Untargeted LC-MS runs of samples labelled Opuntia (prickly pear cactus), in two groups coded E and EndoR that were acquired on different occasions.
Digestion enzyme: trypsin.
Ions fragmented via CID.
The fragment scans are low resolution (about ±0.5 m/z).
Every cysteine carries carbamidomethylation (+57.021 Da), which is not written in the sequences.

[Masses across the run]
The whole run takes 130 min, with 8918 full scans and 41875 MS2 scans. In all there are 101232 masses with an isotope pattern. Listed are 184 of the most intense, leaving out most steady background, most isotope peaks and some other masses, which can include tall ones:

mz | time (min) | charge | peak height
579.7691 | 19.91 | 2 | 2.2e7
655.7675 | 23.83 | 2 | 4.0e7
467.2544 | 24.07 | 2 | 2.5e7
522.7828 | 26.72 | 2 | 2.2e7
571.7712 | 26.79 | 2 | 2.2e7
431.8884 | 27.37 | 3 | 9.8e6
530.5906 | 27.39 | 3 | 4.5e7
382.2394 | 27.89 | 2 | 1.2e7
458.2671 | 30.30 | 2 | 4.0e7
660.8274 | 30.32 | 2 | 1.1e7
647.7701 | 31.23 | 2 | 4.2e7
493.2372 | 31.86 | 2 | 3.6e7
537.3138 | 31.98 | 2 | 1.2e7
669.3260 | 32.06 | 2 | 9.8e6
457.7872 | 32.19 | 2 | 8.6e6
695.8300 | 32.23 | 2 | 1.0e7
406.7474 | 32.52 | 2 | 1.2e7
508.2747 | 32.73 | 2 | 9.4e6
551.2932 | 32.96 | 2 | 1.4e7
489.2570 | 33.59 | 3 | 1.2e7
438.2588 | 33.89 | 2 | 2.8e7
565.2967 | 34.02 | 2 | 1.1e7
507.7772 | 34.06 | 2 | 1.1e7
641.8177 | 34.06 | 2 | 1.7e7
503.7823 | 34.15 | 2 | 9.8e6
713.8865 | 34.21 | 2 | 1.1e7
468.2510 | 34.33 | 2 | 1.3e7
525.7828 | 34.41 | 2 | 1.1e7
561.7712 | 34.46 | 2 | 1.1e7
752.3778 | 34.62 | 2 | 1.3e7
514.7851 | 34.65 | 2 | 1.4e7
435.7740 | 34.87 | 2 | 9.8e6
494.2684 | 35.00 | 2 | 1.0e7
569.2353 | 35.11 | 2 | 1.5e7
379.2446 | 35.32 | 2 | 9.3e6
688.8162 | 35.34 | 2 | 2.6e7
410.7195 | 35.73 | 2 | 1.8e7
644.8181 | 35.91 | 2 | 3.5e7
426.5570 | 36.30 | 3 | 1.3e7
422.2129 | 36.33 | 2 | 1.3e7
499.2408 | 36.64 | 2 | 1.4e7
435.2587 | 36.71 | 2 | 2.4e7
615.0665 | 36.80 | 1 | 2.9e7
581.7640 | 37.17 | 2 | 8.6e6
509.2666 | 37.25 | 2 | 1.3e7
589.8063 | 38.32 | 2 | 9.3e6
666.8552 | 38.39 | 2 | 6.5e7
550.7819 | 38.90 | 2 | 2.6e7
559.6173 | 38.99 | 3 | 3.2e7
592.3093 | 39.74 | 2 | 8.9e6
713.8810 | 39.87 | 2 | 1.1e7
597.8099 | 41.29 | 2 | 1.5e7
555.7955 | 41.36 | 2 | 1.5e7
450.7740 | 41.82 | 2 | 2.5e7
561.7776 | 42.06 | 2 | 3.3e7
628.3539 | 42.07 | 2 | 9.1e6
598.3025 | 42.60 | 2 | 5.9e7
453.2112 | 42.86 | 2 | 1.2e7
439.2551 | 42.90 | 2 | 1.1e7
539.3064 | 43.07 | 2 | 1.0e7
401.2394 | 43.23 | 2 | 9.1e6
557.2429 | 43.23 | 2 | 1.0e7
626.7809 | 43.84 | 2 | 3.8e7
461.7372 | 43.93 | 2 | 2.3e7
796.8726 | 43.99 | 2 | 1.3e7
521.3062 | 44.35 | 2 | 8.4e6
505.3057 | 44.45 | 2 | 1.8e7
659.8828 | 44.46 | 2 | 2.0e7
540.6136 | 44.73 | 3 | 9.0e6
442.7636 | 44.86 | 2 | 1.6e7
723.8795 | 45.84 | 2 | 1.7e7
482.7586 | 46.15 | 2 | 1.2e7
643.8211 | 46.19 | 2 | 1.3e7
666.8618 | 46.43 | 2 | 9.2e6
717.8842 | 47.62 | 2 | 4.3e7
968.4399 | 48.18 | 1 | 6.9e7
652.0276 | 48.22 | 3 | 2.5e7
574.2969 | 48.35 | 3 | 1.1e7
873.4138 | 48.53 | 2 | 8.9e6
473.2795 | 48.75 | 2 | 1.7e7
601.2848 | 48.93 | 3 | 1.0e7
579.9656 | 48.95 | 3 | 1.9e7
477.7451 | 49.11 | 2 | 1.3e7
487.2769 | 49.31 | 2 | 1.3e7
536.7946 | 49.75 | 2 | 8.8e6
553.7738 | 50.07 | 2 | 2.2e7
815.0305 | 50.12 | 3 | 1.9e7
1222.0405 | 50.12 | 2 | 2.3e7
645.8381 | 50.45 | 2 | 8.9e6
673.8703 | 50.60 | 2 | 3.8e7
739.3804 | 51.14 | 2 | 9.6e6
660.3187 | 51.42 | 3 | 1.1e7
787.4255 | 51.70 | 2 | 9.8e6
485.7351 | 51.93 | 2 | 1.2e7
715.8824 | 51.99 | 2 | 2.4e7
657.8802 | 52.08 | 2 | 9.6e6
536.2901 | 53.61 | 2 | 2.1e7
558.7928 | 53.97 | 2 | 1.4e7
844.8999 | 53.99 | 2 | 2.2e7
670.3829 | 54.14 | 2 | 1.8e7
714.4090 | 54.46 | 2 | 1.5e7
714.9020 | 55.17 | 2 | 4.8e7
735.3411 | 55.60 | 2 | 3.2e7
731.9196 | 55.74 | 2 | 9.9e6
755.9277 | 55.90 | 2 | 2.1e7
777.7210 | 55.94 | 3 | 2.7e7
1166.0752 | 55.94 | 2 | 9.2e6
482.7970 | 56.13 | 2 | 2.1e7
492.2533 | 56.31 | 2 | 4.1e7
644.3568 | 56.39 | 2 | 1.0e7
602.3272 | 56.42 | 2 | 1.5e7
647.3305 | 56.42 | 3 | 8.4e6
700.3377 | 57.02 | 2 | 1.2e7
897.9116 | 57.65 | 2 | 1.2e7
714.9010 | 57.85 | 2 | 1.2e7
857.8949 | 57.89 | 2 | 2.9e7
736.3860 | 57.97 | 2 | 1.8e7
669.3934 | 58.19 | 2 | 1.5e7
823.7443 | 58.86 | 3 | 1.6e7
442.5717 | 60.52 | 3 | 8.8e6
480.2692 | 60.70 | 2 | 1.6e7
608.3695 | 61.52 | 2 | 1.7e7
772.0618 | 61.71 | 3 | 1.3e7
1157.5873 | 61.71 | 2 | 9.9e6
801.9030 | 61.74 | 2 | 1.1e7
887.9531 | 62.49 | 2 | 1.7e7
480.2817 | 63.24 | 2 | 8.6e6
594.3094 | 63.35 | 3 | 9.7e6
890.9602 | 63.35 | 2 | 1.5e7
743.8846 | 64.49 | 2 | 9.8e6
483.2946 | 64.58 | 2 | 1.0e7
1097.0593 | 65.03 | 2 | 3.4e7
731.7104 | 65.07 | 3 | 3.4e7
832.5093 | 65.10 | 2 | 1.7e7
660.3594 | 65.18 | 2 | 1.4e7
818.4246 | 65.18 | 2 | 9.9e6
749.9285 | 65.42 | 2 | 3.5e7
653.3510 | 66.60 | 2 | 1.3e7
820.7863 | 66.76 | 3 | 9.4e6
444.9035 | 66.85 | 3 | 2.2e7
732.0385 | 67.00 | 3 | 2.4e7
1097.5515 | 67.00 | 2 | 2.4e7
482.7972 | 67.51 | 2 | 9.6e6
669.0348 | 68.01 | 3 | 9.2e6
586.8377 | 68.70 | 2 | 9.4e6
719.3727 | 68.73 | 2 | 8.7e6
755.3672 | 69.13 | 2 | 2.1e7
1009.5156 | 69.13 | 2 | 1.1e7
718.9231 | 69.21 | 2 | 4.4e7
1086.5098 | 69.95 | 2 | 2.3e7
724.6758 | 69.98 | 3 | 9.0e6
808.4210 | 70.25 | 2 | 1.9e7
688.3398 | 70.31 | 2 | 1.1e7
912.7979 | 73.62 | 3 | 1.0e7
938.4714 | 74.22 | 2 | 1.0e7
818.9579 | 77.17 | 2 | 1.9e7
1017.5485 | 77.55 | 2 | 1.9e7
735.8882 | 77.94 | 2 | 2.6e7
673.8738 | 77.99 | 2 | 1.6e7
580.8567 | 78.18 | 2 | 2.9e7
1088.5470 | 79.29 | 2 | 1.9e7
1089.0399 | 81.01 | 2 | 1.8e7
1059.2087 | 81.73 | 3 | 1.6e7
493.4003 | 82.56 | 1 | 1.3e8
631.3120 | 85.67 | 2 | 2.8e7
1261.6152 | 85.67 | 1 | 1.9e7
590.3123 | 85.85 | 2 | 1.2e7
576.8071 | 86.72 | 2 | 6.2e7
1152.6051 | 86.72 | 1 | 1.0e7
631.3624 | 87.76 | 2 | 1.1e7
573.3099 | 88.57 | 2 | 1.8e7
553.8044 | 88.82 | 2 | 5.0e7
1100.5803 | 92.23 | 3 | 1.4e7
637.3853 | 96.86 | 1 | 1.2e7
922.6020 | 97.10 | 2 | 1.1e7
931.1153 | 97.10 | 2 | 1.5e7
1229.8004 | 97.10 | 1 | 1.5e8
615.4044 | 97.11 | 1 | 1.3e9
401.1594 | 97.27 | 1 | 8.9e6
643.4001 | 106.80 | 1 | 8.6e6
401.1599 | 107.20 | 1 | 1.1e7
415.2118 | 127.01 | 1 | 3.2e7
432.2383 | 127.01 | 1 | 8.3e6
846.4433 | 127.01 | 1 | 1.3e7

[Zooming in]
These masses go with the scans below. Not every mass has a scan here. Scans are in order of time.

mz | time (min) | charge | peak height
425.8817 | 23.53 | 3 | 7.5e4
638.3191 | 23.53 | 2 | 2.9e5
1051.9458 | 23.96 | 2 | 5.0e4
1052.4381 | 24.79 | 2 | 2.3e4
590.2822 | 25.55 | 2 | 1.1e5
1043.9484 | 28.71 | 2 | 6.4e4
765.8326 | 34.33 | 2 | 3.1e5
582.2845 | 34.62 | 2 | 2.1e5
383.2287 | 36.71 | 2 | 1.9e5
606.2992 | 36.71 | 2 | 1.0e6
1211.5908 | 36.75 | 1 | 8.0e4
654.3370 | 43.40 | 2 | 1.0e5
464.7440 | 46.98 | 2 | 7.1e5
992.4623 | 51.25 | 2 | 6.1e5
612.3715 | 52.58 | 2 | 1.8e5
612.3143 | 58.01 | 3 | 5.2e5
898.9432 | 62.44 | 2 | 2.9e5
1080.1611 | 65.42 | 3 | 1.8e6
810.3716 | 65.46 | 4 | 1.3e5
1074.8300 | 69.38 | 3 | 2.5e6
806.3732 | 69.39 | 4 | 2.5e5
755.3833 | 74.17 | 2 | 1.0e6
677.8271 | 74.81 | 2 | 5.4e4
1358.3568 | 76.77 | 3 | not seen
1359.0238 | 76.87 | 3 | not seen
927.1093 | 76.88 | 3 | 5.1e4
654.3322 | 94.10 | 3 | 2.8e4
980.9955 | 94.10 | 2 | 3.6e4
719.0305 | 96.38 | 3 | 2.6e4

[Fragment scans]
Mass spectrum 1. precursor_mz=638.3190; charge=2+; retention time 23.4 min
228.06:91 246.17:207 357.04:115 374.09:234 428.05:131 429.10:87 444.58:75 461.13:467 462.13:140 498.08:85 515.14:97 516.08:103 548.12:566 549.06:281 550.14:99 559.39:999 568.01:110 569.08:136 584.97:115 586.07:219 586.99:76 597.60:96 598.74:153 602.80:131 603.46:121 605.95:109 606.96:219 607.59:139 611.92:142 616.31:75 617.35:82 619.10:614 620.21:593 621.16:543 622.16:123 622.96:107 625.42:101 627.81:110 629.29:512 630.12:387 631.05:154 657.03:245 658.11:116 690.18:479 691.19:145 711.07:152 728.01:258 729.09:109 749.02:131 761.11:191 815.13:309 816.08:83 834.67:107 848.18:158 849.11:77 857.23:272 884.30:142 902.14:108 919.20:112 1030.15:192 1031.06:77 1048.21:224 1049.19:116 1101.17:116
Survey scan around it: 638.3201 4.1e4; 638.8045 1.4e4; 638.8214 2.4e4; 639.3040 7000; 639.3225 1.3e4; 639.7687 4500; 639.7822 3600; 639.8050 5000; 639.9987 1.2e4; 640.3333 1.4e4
Annotated peaks: b2 = 228.06 | y2 = 246.17 | b3 = 357.04 | y3 = 374.09 | b4 = 428.05 | y4 = 461.13 | y4 13C = 462.13 | b5-NH3 = 498.08 | b5 = 515.14 | y5 = 548.12 | b6-H2O = 568.01 | b6-NH3 = 569.08 | b6 = 586.07 | b6 13C = 586.99 | y6 = 619.10 | precursor-H2O++ = 629.29 | b7 = 657.03 | b7 13C = 658.11 | y7 = 690.18 | y7 13C = 691.19 | b8-NH3 = 711.07 | b8 = 728.01 | b8 13C = 729.09 | y8 = 761.11 | b9 = 815.13 | b9 13C = 816.08 | y9 = 848.18 | y9 13C = 849.11 | b10-H2O = 884.30 | b10 = 902.14 | y10 = 919.20 | b11 = 1030.15 | b11 13C = 1031.06 | y11 = 1048.21 | y11 13C = 1049.19 | b12 = 1101.17
Best candidate: NIEASAAASSQAR
How sure: 99%

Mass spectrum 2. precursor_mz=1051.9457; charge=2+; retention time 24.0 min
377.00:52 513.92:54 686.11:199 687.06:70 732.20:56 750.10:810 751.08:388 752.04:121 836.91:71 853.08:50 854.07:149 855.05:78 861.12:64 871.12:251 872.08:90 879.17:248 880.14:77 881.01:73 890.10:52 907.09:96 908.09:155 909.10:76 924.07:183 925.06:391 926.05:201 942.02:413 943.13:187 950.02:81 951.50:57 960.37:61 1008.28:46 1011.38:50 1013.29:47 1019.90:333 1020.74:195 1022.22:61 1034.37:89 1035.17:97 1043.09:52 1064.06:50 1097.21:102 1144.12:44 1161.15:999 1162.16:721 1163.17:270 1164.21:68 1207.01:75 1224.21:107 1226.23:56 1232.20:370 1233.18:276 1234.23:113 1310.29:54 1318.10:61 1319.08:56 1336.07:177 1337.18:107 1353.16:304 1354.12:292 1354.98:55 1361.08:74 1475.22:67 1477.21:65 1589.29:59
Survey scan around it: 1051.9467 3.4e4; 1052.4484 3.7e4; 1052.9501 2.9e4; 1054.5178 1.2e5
Annotated peaks: y3 = 377.00 | b5 = 513.92 | y6 = 750.10 | y6 13C = 751.08 | b8-H2O = 853.08 | b8-NH3 = 854.07 | b8-NH3 13C = 855.05 | y7-H2O = 861.12 | b8 = 871.12 | b8 13C = 872.08 | y7 = 879.17 | y7 13C = 880.14 | b9-H2O or y16++ = 924.07 | b9-NH3 = 925.06 | b9-NH3 13C = 926.05 | b9 = 942.02 | b9 13C = 943.13 | y8 = 950.02 | y18++ = 1008.28 | b10-NH3 = 1022.22 | y9 = 1064.06 | y10-NH3 = 1144.12 | y10 = 1161.15 | y10 13C = 1162.16 | b12 = 1224.21 | y11 = 1232.20 | y11 13C = 1233.18 | b13-NH3 = 1336.07 | b13-NH3 13C = 1337.18 | b13 = 1353.16 | b13 13C = 1354.12 | y13 = 1475.22 | y14 = 1589.29
Best candidate: SPAEENNEAPNAEPM[Oxidation]ETEK
How sure: 99%

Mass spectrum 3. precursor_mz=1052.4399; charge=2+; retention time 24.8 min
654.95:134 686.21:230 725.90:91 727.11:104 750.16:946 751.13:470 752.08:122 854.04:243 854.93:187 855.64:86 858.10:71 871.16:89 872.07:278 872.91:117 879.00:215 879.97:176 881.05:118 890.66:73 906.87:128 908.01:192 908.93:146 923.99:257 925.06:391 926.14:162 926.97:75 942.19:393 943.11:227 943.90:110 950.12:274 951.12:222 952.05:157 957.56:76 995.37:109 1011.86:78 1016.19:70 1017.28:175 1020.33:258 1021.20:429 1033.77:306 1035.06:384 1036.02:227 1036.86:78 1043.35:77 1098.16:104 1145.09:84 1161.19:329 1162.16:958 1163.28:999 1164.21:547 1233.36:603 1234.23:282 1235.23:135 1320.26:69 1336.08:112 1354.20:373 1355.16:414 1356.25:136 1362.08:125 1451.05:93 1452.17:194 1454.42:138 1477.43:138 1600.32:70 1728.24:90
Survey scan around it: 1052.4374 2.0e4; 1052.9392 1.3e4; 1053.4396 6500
Relative to scan 2, this peptide measures about 0.99 Da heavier. The peaks in common include that scan's b8, b9, y6, y7 and y8.
Annotated peaks: y6 = 750.16 | y6 13C = 751.13 | b8-NH3 = 854.04 | b8 = 871.16 | y7 = 879.00 | b9-H2O = 923.99 | y16++ or b9-NH3 = 925.06 | b9 = 942.19 | b9 13C = 943.11 | y8 = 950.12 | b10-H2O = 1021.20 | precursor-H2O++ = 1043.35 | y10 = 1162.16 | y11 = 1233.36 | y11 13C = 1234.23 | b13 = 1354.20 | y12 = 1362.08
Best candidate: SPAEENNEAPN[Deamidated]AEPM[Oxidation]ETEK
How sure: 60%
Not ruled out: something unlisted (confidence 40%)

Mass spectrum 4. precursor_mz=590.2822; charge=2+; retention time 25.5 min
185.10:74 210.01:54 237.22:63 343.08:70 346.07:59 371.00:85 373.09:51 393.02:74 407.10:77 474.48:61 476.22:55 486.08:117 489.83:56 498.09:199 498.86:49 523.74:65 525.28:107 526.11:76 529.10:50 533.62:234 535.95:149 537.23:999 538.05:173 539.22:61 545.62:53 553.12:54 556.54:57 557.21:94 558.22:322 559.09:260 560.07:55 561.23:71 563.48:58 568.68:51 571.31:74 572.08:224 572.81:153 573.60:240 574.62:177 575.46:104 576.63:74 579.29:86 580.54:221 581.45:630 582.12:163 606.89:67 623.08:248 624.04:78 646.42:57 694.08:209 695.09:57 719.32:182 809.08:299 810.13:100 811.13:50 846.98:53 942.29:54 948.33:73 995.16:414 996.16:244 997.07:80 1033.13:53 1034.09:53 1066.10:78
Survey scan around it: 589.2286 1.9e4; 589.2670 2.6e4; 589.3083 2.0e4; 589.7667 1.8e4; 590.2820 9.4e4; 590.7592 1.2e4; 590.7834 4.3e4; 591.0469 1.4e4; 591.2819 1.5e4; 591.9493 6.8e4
Annotated peaks: a4 = 343.08 | b4 = 371.00 | y3 = 407.10 | b5 = 486.08 | y9++ = 498.09 | a6 = 529.10 | y10++ = 533.62 | y4 = 535.95 | b6 = 557.21 | precursor-H2O++ = 581.45 | y5 = 623.08 | y5 13C = 624.04 | y6 = 694.08 | y6 13C = 695.09 | y7 = 809.08 | y7 13C = 810.13 | y9 = 995.16 | y9 13C = 996.16 | b10 = 1033.13 | y10 = 1066.10
Best candidate: IAGEDASEM[Oxidation]IK
How sure: 99%

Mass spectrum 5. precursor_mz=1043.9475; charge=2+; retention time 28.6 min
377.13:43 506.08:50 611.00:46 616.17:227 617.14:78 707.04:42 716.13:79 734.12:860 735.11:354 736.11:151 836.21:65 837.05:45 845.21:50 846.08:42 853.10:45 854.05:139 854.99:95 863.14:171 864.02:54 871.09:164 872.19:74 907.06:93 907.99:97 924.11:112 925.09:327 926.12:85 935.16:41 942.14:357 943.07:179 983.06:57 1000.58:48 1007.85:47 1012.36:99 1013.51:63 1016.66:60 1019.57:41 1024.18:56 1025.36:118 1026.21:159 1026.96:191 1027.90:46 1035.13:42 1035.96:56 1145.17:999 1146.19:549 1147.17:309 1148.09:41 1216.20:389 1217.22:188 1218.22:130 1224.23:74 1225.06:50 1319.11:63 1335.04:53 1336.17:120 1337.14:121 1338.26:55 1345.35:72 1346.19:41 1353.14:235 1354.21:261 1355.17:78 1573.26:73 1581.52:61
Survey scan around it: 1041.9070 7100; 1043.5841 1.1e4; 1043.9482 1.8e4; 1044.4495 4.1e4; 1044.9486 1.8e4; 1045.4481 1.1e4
Relative to scan 2, this peptide measures about 16.00 Da lighter. The peaks in common include scan 2's b8, b9, b12 and y3. Shifted by that mass: that scan's y6 to 734.12, y7 to 863.14, y10 to 1145.17, y11 to 1216.20.
Annotated peaks: y3 = 377.13 | y4 = 506.08 | b6-NH3 = 611.00 | y6-H2O = 716.13 | y6 = 734.12 | y6 13C = 735.11 | y7-H2O = 845.21 | b8-H2O = 853.10 | b8-NH3 = 854.05 | b8-NH3 13C = 854.99 | y7 = 863.14 | y7 13C = 864.02 | b8 = 871.09 | b8 13C = 872.19 | b9-H2O = 924.11 | b9-NH3 = 925.09 | b9-NH3 13C = 926.12 | b9 = 942.14 | b9 13C = 943.07 | y10 = 1145.17 | y10 13C = 1146.19 | y11 = 1216.20 | y11 13C = 1217.22 | b12 = 1224.23 | b12 13C = 1225.06 | y12 = 1345.35 | y12 13C = 1346.19 | b15 = 1581.52
Best candidate: SPAEENNEAPNAEPMETEK
How sure: 99%

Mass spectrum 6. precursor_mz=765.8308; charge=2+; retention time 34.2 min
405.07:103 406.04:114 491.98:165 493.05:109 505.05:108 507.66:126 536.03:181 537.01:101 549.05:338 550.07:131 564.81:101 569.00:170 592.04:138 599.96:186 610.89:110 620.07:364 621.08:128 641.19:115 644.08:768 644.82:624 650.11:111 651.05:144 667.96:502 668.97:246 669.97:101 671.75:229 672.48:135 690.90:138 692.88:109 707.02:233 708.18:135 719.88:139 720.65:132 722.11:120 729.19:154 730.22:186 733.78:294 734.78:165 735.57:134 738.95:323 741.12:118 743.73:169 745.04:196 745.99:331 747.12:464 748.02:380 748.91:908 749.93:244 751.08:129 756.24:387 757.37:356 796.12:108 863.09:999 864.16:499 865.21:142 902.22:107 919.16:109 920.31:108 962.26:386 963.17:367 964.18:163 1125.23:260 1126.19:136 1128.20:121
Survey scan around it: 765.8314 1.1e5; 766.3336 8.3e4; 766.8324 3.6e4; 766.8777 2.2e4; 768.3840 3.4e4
Annotated peaks: y3 = 405.07 | y4 = 491.98 | y5 = 549.05 | y5 13C = 550.07 | b5 = 569.00 | y6 = 620.07 | y6 13C = 621.08 | b6 = 667.96 | b6 13C = 668.97 | y13++ = 671.75 | y7 = 707.02 | y7 13C = 708.18 | y9 = 863.09 | y9 13C = 864.16 | y10 = 962.26 | y11 = 1125.23
Best candidate: GMGCYVVGSAGSEEK
How sure: 99%

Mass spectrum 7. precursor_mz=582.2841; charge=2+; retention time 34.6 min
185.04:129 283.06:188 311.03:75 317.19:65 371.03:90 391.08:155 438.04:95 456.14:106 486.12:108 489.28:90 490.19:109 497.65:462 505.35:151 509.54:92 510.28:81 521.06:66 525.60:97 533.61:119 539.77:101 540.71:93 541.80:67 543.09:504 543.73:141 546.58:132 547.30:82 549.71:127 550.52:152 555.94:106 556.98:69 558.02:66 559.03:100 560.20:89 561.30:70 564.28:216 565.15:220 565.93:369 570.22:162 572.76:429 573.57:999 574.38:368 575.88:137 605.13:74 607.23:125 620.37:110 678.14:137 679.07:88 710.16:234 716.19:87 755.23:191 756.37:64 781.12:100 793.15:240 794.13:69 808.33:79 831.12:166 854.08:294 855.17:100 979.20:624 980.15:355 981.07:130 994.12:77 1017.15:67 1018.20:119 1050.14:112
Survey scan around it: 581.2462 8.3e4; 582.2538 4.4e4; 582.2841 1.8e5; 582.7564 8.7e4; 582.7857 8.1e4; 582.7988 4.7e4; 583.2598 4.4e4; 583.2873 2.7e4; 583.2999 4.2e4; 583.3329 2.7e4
Compared with scan 4, the neutral mass is about 16.00 Da lighter. The peaks in common include scan 4's b4 and b5. Moved by the same mass: that scan's b10 to 1017.15, y3 to 391.08, y5 to 607.23, y6 to 678.14, y7 to 793.15.
Annotated peaks: b2 = 185.04 | b4 = 371.03 | y3 = 391.08 | b5 = 486.12 | y9++ = 490.19 | y10++ = 525.60 | precursor-H2O++ = 573.57 | y5 = 607.23 | y6 = 678.14 | b8-H2O = 755.23 | b8-H2O 13C = 756.37 | y7 = 793.15 | y7 13C = 794.13 | y9 = 979.20 | y9 13C = 980.15 | b10 = 1017.15 | y10 = 1050.14
Best candidate: IAGEDASEMIK
How sure: 99%

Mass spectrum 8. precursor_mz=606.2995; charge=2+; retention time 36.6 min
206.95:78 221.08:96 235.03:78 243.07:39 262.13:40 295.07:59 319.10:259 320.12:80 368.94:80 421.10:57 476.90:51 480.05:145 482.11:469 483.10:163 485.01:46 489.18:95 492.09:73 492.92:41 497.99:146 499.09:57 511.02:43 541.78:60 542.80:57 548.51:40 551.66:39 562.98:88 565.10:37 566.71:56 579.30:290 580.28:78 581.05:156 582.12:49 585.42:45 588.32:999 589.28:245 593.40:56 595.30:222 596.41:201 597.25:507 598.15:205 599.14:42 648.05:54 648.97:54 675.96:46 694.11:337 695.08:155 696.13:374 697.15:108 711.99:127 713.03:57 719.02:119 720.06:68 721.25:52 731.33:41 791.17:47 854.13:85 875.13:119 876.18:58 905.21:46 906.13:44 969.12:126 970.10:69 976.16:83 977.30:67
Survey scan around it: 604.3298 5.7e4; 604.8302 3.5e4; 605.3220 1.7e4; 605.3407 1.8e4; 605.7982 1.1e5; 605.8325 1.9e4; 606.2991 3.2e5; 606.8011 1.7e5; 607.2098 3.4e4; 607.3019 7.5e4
Annotated peaks: b2 = 243.07 | y2 = 262.13 | y3 = 319.10 | y4 = 482.11 | y4 13C = 483.10 | b5-H2O = 497.99 | b5-H2O 13C = 499.09 | y10++ = 541.78 | y5 = 595.30 | precursor-H2O++ = 597.25 | y6 = 696.13 | y6 13C = 697.15 | y8 = 854.13 | b8-H2O = 875.13 | b8-H2O 13C = 876.18 | y9 = 969.12 | y9 13C = 970.10
Best candidate: ELDGTTLYGSR
How sure: 99%

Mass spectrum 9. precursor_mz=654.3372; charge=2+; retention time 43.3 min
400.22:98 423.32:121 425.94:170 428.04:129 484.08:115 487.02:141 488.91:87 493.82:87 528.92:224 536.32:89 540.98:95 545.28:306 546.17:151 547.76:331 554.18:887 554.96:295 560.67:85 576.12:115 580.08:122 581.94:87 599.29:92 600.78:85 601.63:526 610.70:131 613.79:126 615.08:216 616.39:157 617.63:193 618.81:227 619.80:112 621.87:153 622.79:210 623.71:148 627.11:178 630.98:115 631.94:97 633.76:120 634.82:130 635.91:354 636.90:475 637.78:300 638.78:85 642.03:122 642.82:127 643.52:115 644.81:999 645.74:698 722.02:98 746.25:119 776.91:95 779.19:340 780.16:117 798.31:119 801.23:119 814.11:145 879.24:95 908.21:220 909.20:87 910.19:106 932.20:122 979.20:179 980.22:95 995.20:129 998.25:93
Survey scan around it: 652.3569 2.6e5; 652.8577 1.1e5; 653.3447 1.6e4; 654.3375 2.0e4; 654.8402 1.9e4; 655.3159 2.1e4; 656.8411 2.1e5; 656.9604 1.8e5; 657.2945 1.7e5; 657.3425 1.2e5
Annotated peaks: y10++ = 554.18 | y7 = 779.19 | y7 13C = 780.16 | b8 = 814.11 | y8 = 908.21 | y8 13C = 909.20 | y9 = 979.20 | b10 = 998.25
Best candidate: TVQAEGPMALYK
How sure: 99%

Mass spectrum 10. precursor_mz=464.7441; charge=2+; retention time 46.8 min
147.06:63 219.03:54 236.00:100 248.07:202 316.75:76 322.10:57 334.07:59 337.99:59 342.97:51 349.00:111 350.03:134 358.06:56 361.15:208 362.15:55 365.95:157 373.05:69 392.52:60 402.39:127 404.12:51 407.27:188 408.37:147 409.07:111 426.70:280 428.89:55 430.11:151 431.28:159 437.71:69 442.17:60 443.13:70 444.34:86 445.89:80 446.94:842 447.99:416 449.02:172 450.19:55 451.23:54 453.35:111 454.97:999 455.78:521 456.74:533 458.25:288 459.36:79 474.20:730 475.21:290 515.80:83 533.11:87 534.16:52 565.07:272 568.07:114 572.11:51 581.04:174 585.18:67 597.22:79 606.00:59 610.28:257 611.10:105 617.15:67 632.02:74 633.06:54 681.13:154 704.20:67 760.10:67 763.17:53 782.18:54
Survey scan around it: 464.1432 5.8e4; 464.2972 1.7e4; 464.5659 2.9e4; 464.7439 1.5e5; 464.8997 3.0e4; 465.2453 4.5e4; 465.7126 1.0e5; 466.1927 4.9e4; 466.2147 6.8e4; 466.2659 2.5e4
Annotated peaks: none made
Best candidate: no peptide assigned

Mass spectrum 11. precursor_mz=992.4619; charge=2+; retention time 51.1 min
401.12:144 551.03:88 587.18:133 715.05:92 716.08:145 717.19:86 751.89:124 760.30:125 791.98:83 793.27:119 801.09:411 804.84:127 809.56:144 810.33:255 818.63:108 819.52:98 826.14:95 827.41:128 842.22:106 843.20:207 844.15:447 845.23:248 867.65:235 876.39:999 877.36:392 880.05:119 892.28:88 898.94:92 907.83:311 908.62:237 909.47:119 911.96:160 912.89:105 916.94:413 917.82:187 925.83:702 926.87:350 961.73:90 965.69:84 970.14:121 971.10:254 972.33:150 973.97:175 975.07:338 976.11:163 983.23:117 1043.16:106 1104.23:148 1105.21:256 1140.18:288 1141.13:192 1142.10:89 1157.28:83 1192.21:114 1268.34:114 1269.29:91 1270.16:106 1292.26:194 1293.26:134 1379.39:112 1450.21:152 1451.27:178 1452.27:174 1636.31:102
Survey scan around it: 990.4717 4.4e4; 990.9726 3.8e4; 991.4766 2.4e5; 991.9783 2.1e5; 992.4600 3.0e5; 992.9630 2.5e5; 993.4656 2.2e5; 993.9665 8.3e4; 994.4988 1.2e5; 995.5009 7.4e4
Annotated peaks: b5 = 587.18 | b6 = 715.05 | y8 = 793.27 | b7-H2O = 826.14 | b7 = 844.15 | b7 13C = 845.23 | b16++ = 876.39 | y9 = 880.05 | b17++ = 925.83 | precursor-H2O++ = 983.23 | y10 = 1043.16 | b9 = 1104.23 | y11 = 1140.18 | y11 13C = 1141.13 | b11 = 1292.26 | b11 13C = 1293.26 | b12 = 1379.39
Best candidate: WLATDKEPYSTSASVDVD
How sure: 99%

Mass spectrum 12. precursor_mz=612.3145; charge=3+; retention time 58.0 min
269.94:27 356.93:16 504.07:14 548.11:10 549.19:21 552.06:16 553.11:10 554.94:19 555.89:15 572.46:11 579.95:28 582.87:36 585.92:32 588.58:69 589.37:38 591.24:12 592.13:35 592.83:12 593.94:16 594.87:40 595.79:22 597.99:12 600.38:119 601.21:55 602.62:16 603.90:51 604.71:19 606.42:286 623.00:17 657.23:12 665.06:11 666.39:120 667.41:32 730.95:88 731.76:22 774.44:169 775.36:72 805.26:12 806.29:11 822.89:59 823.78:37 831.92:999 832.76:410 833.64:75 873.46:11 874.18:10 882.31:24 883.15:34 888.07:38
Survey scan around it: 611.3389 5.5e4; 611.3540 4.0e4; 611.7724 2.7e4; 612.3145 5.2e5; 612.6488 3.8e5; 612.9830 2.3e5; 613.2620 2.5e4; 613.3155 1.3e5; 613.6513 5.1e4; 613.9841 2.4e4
Annotated peaks: b11-H2O++ = 579.95 | precursor-H2O+++ = 606.42 | y12++ = 666.39 | y13++ = 730.95 | y14++ = 774.44 | y15++ = 831.92
Best candidate: ATDSESTEEILEAALKK
How sure: 90%

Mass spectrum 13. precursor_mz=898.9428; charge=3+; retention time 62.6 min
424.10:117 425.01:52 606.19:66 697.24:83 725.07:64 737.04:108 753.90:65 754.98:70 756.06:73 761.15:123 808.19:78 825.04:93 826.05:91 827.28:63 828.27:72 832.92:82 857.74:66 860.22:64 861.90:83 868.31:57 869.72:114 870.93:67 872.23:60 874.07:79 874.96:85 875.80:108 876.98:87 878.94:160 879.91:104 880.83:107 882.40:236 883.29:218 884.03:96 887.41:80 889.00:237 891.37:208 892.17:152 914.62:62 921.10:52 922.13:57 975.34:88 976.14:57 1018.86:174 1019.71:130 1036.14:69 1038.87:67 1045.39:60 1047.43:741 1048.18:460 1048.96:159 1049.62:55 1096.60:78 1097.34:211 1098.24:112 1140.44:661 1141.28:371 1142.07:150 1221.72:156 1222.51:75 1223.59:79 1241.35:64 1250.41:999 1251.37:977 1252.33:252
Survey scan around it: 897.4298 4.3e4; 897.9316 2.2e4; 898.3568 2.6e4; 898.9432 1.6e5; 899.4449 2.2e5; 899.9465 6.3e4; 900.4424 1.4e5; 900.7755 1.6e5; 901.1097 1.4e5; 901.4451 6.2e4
Annotated peaks: none made
Best candidate: none found

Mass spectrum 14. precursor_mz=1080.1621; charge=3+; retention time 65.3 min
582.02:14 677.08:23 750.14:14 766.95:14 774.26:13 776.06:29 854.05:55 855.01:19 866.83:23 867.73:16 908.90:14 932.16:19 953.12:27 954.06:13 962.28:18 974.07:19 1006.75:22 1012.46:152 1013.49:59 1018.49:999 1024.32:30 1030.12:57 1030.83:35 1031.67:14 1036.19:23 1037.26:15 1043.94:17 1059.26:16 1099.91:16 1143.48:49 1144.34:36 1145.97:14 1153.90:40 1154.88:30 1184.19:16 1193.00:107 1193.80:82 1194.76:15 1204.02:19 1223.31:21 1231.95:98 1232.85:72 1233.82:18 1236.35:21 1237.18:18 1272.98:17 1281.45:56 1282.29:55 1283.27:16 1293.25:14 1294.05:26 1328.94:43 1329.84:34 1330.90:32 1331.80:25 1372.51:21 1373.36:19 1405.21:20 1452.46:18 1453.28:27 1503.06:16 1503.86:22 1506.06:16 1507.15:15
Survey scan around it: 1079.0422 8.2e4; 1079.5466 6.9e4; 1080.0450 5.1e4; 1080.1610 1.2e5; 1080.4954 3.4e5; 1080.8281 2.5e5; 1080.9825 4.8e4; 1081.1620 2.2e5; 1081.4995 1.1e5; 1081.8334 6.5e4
Annotated peaks: b6 = 677.08 | b7 = 776.06 | y8 = 854.05 | y8 13C = 855.01 | b15++ = 866.83 | y9 = 953.12 | y9 13C = 954.06 | y27-NH3+++ or y27-H2O+++ = 1012.46 | y27+++ = 1018.49 | b20++ = 1143.48 | y20++ = 1153.90 | b21++ = 1193.00 | y22++ = 1231.95 | b22++ = 1236.35 | y23++ = 1281.45 | b24++ = 1328.94 | b25++ = 1372.51
Best candidate: DAPM[Oxidation]FVVGVNEHEYKPDLDIVSNASCTTN
How sure: 99%

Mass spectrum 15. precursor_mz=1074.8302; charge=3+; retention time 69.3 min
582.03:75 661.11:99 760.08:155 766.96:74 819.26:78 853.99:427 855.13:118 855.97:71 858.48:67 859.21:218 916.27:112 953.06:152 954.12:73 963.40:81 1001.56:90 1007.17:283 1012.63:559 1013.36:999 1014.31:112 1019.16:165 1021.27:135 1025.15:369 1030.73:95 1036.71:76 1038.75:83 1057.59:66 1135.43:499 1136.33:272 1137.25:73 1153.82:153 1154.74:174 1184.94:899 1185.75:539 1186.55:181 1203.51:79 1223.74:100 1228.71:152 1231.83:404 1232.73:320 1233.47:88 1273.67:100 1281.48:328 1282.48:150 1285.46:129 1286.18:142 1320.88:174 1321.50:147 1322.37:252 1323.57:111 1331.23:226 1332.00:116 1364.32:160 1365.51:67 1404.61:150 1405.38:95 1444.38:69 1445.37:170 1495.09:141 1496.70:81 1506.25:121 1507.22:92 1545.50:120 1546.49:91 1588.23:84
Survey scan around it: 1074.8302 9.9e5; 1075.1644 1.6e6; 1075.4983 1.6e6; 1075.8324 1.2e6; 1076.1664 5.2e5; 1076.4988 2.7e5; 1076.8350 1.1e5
Compared with scan 14, the neutral mass is about 16.00 Da lighter. Recurring here: that scan's y8, y9, y20++, y22++ and y23++. Moved by the same mass, divided by the ion's charge: that scan's b6 to 661.11, b7 to 760.08, b15++ to 859.21, b20++ to 1135.43, b21++ to 1184.94.
Annotated peaks: y5 = 582.03 | b6 = 661.11 | b7 = 760.08 | y7 = 766.96 | b22+++ = 819.26 | y8 = 853.99 | y8 13C = 855.13 | b15++ = 859.21 | b9 = 916.27 | y9 = 953.06 | y9 13C = 954.12 | y27+++ or b18-H2O++ = 1012.63 | b18++ = 1021.27 | b20++ = 1135.43 | y20++ = 1153.82 | b21++ = 1184.94 | y21++ = 1203.51 | b22++ = 1228.71 | y22++ = 1231.83 | y23++ = 1281.48 | b23++ = 1285.46 | b24++ = 1320.88 | y24++ = 1331.23 | b25++ = 1364.32 | y25++ = 1404.61 | b26++ = 1444.38 | b27++ = 1495.09 | y14 = 1506.25 | y14 13C = 1507.22
Best candidate: DAPMFVVGVNEHEYKPDLDIVSNASCTTN
How sure: 99%

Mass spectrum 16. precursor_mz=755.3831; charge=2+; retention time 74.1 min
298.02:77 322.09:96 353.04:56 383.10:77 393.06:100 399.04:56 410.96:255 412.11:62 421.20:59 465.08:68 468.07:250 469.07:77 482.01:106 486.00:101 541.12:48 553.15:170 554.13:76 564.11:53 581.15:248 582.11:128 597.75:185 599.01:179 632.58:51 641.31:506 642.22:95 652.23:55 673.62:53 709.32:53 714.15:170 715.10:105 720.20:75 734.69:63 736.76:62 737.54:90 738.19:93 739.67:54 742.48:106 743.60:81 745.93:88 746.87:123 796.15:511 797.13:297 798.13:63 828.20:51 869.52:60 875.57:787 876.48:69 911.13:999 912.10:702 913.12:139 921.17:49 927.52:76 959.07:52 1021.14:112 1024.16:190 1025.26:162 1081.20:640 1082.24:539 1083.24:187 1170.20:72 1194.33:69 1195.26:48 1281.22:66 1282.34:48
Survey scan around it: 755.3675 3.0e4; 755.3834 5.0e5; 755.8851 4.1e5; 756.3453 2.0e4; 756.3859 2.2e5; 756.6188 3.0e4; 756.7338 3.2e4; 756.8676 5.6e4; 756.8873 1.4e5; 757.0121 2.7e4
Annotated peaks: b3-H2O = 298.02 | y2 = 322.09 | b4-H2O = 410.96 | b4-H2O 13C = 412.11 | y3 = 421.20 | b5-H2O = 468.07 | b5-H2O 13C = 469.07 | b5 = 486.00 | y9++ = 541.12 | b6-H2O = 581.15 | b6-H2O 13C = 582.11 | y10++ = 597.75 | b6 = 599.01 | y11++ = 641.31 | b7 = 714.15 | precursor-H2O++ = 745.93 | y6 = 796.15 | y6 13C = 797.13 | y7 = 911.13 | y7 13C = 912.10 | y8 = 1024.16 | y9 = 1081.20 | y9 13C = 1082.24 | b11-H2O = 1170.20 | y10 = 1194.33 | y10 13C = 1195.26
Best candidate: EVSIGIDPYDVFR
How sure: 99%

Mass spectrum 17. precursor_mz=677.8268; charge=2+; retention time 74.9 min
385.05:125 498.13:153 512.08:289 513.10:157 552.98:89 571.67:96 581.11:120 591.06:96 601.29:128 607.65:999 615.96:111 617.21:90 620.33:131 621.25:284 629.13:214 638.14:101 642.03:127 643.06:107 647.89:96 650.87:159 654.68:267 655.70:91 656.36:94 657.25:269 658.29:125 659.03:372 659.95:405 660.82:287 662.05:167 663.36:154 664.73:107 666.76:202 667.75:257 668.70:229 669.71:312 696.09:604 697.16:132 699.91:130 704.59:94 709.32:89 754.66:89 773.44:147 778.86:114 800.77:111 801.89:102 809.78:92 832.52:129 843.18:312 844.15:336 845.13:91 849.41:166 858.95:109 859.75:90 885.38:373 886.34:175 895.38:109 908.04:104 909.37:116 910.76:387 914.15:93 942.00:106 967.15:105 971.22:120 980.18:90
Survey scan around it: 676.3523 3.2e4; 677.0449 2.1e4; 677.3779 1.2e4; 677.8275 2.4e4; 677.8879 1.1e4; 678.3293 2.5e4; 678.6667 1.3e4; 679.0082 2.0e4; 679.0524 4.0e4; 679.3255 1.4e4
Annotated peaks: b5 = 512.08 | y5-H2O = 581.11 | b6 = 659.03 | precursor-NH3++ = 669.71 | y6 = 696.09 | y6 13C = 697.16 | y7 = 843.18
Best candidate: DPEGLFPCILGH
How sure: 25%
Not ruled out: something unlisted (confidence 75%)

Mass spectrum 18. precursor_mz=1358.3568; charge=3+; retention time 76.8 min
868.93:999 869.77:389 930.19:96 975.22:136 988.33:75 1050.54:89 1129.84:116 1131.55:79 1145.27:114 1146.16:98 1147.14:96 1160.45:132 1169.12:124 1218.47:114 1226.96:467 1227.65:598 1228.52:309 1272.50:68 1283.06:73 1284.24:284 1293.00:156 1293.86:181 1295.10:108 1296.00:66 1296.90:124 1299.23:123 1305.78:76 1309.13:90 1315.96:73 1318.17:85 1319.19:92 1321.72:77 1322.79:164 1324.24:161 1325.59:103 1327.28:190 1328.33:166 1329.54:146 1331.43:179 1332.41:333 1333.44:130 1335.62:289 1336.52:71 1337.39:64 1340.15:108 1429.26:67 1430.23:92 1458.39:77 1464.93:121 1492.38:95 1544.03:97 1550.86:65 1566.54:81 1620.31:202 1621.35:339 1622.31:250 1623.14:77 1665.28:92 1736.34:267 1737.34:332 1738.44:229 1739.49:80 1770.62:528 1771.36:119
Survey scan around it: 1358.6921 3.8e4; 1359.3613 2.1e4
Annotated peaks: y16++ = 868.93 | y8 = 975.22 | b9 = 988.33 | y10 = 1145.27 | y10 13C = 1146.16 | b22++ = 1169.12 | y23++ = 1226.96 | b25++ = 1322.79 | b28++ = 1464.93 | y33++ = 1770.62
Best candidate: TLFGNEPTKPDYSAVPSAVFSQPPIGQVGLTEEQAIER
How sure: 60%
Not ruled out: something unlisted (confidence 40%)

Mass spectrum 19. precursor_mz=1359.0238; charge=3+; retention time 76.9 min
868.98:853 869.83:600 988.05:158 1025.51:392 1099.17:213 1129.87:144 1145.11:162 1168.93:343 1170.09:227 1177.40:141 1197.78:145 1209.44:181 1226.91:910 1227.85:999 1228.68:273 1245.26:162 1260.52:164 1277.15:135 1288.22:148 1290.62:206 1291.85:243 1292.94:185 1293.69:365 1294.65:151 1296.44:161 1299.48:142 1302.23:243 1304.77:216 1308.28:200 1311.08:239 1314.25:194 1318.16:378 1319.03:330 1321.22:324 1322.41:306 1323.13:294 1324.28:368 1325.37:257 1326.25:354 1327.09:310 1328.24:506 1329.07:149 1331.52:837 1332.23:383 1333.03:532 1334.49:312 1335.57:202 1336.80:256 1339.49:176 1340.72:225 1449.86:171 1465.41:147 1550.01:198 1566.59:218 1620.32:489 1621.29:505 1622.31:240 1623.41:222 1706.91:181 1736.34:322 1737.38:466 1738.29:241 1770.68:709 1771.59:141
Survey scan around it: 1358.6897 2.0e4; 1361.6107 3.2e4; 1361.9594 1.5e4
Annotated peaks: y24++ = 1277.15 | b25++ = 1323.13 | b30++ = 1550.01 | y16 = 1737.38 | y16 13C = 1738.29
Best candidate: TLFGNEPTKPDYSAVPSAVFSQPPIGQVGLTEEQAIER via the M+2 peak
How sure: 30%
Not ruled out: YLSPDADRSVRNLYTLHSVLVHSGGVHGGHYYAYIR via the M+2 peak (confidence 5%); something unlisted (confidence 65%)
The evidence is split between these peptides.

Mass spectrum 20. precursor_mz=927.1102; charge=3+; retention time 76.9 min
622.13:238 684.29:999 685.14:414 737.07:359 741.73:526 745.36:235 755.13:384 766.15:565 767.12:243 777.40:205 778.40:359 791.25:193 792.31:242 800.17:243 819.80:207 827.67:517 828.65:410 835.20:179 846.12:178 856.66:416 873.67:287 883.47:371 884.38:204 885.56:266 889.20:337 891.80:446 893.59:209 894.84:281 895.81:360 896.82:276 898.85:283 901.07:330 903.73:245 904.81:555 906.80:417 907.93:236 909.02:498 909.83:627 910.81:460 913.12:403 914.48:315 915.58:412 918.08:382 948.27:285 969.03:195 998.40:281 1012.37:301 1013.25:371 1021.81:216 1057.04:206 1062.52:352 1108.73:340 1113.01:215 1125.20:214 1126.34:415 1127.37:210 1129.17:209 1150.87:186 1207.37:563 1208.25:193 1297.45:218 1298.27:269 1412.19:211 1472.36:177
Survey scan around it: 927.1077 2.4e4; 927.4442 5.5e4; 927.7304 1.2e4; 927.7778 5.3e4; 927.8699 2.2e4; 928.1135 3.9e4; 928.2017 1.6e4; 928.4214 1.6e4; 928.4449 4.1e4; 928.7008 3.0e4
Annotated peaks: y5 = 622.13 | y12++ = 684.29 | y13++ = 741.73 | y14++ = 792.31 | y16++ = 891.80 | y17++ = 948.27 | y18++ = 1013.25 | y19++ = 1062.52 | y20++ = 1126.34 | b21++ = 1129.17
Best candidate: ELDGIQVELQATDPSEM[Oxidation]GLDVFNSR
How sure: 99%

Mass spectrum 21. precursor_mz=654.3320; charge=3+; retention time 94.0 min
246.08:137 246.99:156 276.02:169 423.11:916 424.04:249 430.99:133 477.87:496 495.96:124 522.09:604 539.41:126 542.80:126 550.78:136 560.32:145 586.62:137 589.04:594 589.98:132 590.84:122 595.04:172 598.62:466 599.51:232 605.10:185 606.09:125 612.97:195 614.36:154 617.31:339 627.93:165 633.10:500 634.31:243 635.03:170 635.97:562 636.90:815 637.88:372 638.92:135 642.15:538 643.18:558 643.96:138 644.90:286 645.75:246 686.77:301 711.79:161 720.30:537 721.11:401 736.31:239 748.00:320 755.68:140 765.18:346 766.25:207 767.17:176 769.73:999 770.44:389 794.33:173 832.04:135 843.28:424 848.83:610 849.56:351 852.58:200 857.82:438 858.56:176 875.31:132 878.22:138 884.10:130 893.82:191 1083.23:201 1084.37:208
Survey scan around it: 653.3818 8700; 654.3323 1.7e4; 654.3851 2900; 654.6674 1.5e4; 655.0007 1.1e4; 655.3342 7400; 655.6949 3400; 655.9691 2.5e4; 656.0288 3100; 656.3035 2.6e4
Annotated peaks: b2 = 246.99 | y2 = 276.02 | y3 = 423.11 | y3 13C = 424.04 | b9++ = 477.87 | y4 = 522.09 | b6 = 589.04 | b6 13C = 589.98 | b11++ = 598.62 | y11++ = 686.77 | b13++ = 720.30 | y12++ or b7 = 736.31 | y6 = 765.18 | y6 13C = 766.25 | b14++ = 769.73 | b15++ = 843.28 | y15++ = 857.82 | y7 = 878.22 | b16++ = 893.82 | b10 = 1083.23
Best candidate: FVADGVFFAELNEVFTR
How sure: 99%

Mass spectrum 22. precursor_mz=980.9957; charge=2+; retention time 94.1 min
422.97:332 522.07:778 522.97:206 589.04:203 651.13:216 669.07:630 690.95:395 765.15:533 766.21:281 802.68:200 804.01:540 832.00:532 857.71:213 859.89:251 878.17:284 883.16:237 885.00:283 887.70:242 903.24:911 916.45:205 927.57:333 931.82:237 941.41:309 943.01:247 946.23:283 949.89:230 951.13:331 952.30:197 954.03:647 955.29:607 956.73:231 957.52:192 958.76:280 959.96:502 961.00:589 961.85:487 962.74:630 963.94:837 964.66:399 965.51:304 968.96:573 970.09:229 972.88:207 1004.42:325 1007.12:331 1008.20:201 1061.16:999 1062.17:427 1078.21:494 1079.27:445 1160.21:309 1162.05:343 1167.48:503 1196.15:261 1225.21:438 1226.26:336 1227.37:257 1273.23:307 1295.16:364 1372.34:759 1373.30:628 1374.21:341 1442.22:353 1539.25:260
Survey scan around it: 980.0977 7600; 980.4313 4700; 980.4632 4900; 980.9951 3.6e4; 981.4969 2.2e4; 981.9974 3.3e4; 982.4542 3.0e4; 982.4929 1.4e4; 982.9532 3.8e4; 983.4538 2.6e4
The same neutral mass as scan 21, at another charge and at about the same time. Shared peaks include scan 21's b6, y3, y4, y6, y7 and y15++.
Annotated peaks: y3 = 422.97 | y4 = 522.07 | y4 13C = 522.97 | b6 = 589.04 | y5 = 651.13 | y6 = 765.15 | y6 13C = 766.21 | y15++ = 857.71 | y7 = 878.17 | b8 = 883.16 | b9 = 954.03 | y8 = 1007.12 | y8 13C = 1008.20 | y9 = 1078.21 | b11 = 1196.15 | y10 = 1225.21 | y10 13C = 1226.26 | y11 = 1372.34 | y11 13C = 1373.30
Best candidate: FVADGVFFAELNEVFTR
How sure: 99%

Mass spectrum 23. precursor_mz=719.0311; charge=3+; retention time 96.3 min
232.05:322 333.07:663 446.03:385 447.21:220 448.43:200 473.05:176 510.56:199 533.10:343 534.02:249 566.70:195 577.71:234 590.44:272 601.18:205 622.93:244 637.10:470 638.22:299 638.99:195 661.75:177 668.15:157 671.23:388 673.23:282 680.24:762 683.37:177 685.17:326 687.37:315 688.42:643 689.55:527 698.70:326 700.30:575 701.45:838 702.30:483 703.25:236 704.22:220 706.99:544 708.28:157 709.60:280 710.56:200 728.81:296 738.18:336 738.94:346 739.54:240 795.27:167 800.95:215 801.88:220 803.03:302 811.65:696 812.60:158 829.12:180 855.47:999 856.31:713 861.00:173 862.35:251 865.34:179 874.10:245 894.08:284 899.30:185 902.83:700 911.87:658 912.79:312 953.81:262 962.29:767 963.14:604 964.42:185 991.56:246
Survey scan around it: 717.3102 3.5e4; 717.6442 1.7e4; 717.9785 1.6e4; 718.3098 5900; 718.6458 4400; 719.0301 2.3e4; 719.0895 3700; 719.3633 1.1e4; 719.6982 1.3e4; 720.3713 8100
Annotated peaks: y2 = 232.05 | y3 = 333.07 | y4 = 446.03 | y5 = 533.10 | b10++ = 566.70 | y6 = 680.24 | b13++ = 738.18 | b14++ = 811.65 | b15++ = 855.47 | b16++ = 911.87 | b17++ = 962.29
Best candidate: DTDKPFLMAIEDVFSITGR
How sure: 99%

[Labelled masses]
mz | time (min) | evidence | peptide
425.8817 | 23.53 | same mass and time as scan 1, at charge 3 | NIEASAAASSQAR
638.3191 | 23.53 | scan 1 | NIEASAAASSQAR
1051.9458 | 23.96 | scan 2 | SPAEENNEAPNAEPM[Oxidation]ETEK
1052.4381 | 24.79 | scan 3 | SPAEENNEAPN[Deamidated]AEPM[Oxidation]ETEK (uncertain)
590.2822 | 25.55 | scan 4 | IAGEDASEM[Oxidation]IK
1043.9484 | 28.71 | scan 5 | SPAEENNEAPNAEPMETEK
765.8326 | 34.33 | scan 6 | GMGCYVVGSAGSEEK
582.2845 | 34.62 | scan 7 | IAGEDASEMIK
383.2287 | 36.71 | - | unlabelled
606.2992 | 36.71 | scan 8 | ELDGTTLYGSR
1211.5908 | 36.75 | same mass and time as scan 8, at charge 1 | ELDGTTLYGSR
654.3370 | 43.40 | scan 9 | TVQAEGPMALYK
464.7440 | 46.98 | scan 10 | unlabelled
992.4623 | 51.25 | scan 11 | WLATDKEPYSTSASVDVD
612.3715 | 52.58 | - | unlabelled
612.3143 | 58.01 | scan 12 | ATDSESTEEILEAALKK
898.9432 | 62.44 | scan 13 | unlabelled
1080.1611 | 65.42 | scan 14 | DAPM[Oxidation]FVVGVNEHEYKPDLDIVSNASCTTN
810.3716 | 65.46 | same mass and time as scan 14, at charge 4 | DAPM[Oxidation]FVVGVNEHEYKPDLDIVSNASCTTN
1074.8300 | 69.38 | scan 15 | DAPMFVVGVNEHEYKPDLDIVSNASCTTN
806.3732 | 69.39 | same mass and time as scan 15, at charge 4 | DAPMFVVGVNEHEYKPDLDIVSNASCTTN
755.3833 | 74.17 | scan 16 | EVSIGIDPYDVFR
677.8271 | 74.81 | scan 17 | DPEGLFPCILGH (only a guess)
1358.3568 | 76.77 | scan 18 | TLFGNEPTKPDYSAVPSAVFSQPPIGQVGLTEEQAIER (uncertain)
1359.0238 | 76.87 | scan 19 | TLFGNEPTKPDYSAVPSAVFSQPPIGQVGLTEEQAIER via the M+2 peak (only a guess)
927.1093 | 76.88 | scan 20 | ELDGIQVELQATDPSEM[Oxidation]GLDVFNSR
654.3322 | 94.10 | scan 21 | FVADGVFFAELNEVFTR
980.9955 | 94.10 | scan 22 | FVADGVFFAELNEVFTR
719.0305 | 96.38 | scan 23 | DTDKPFLMAIEDVFSITGR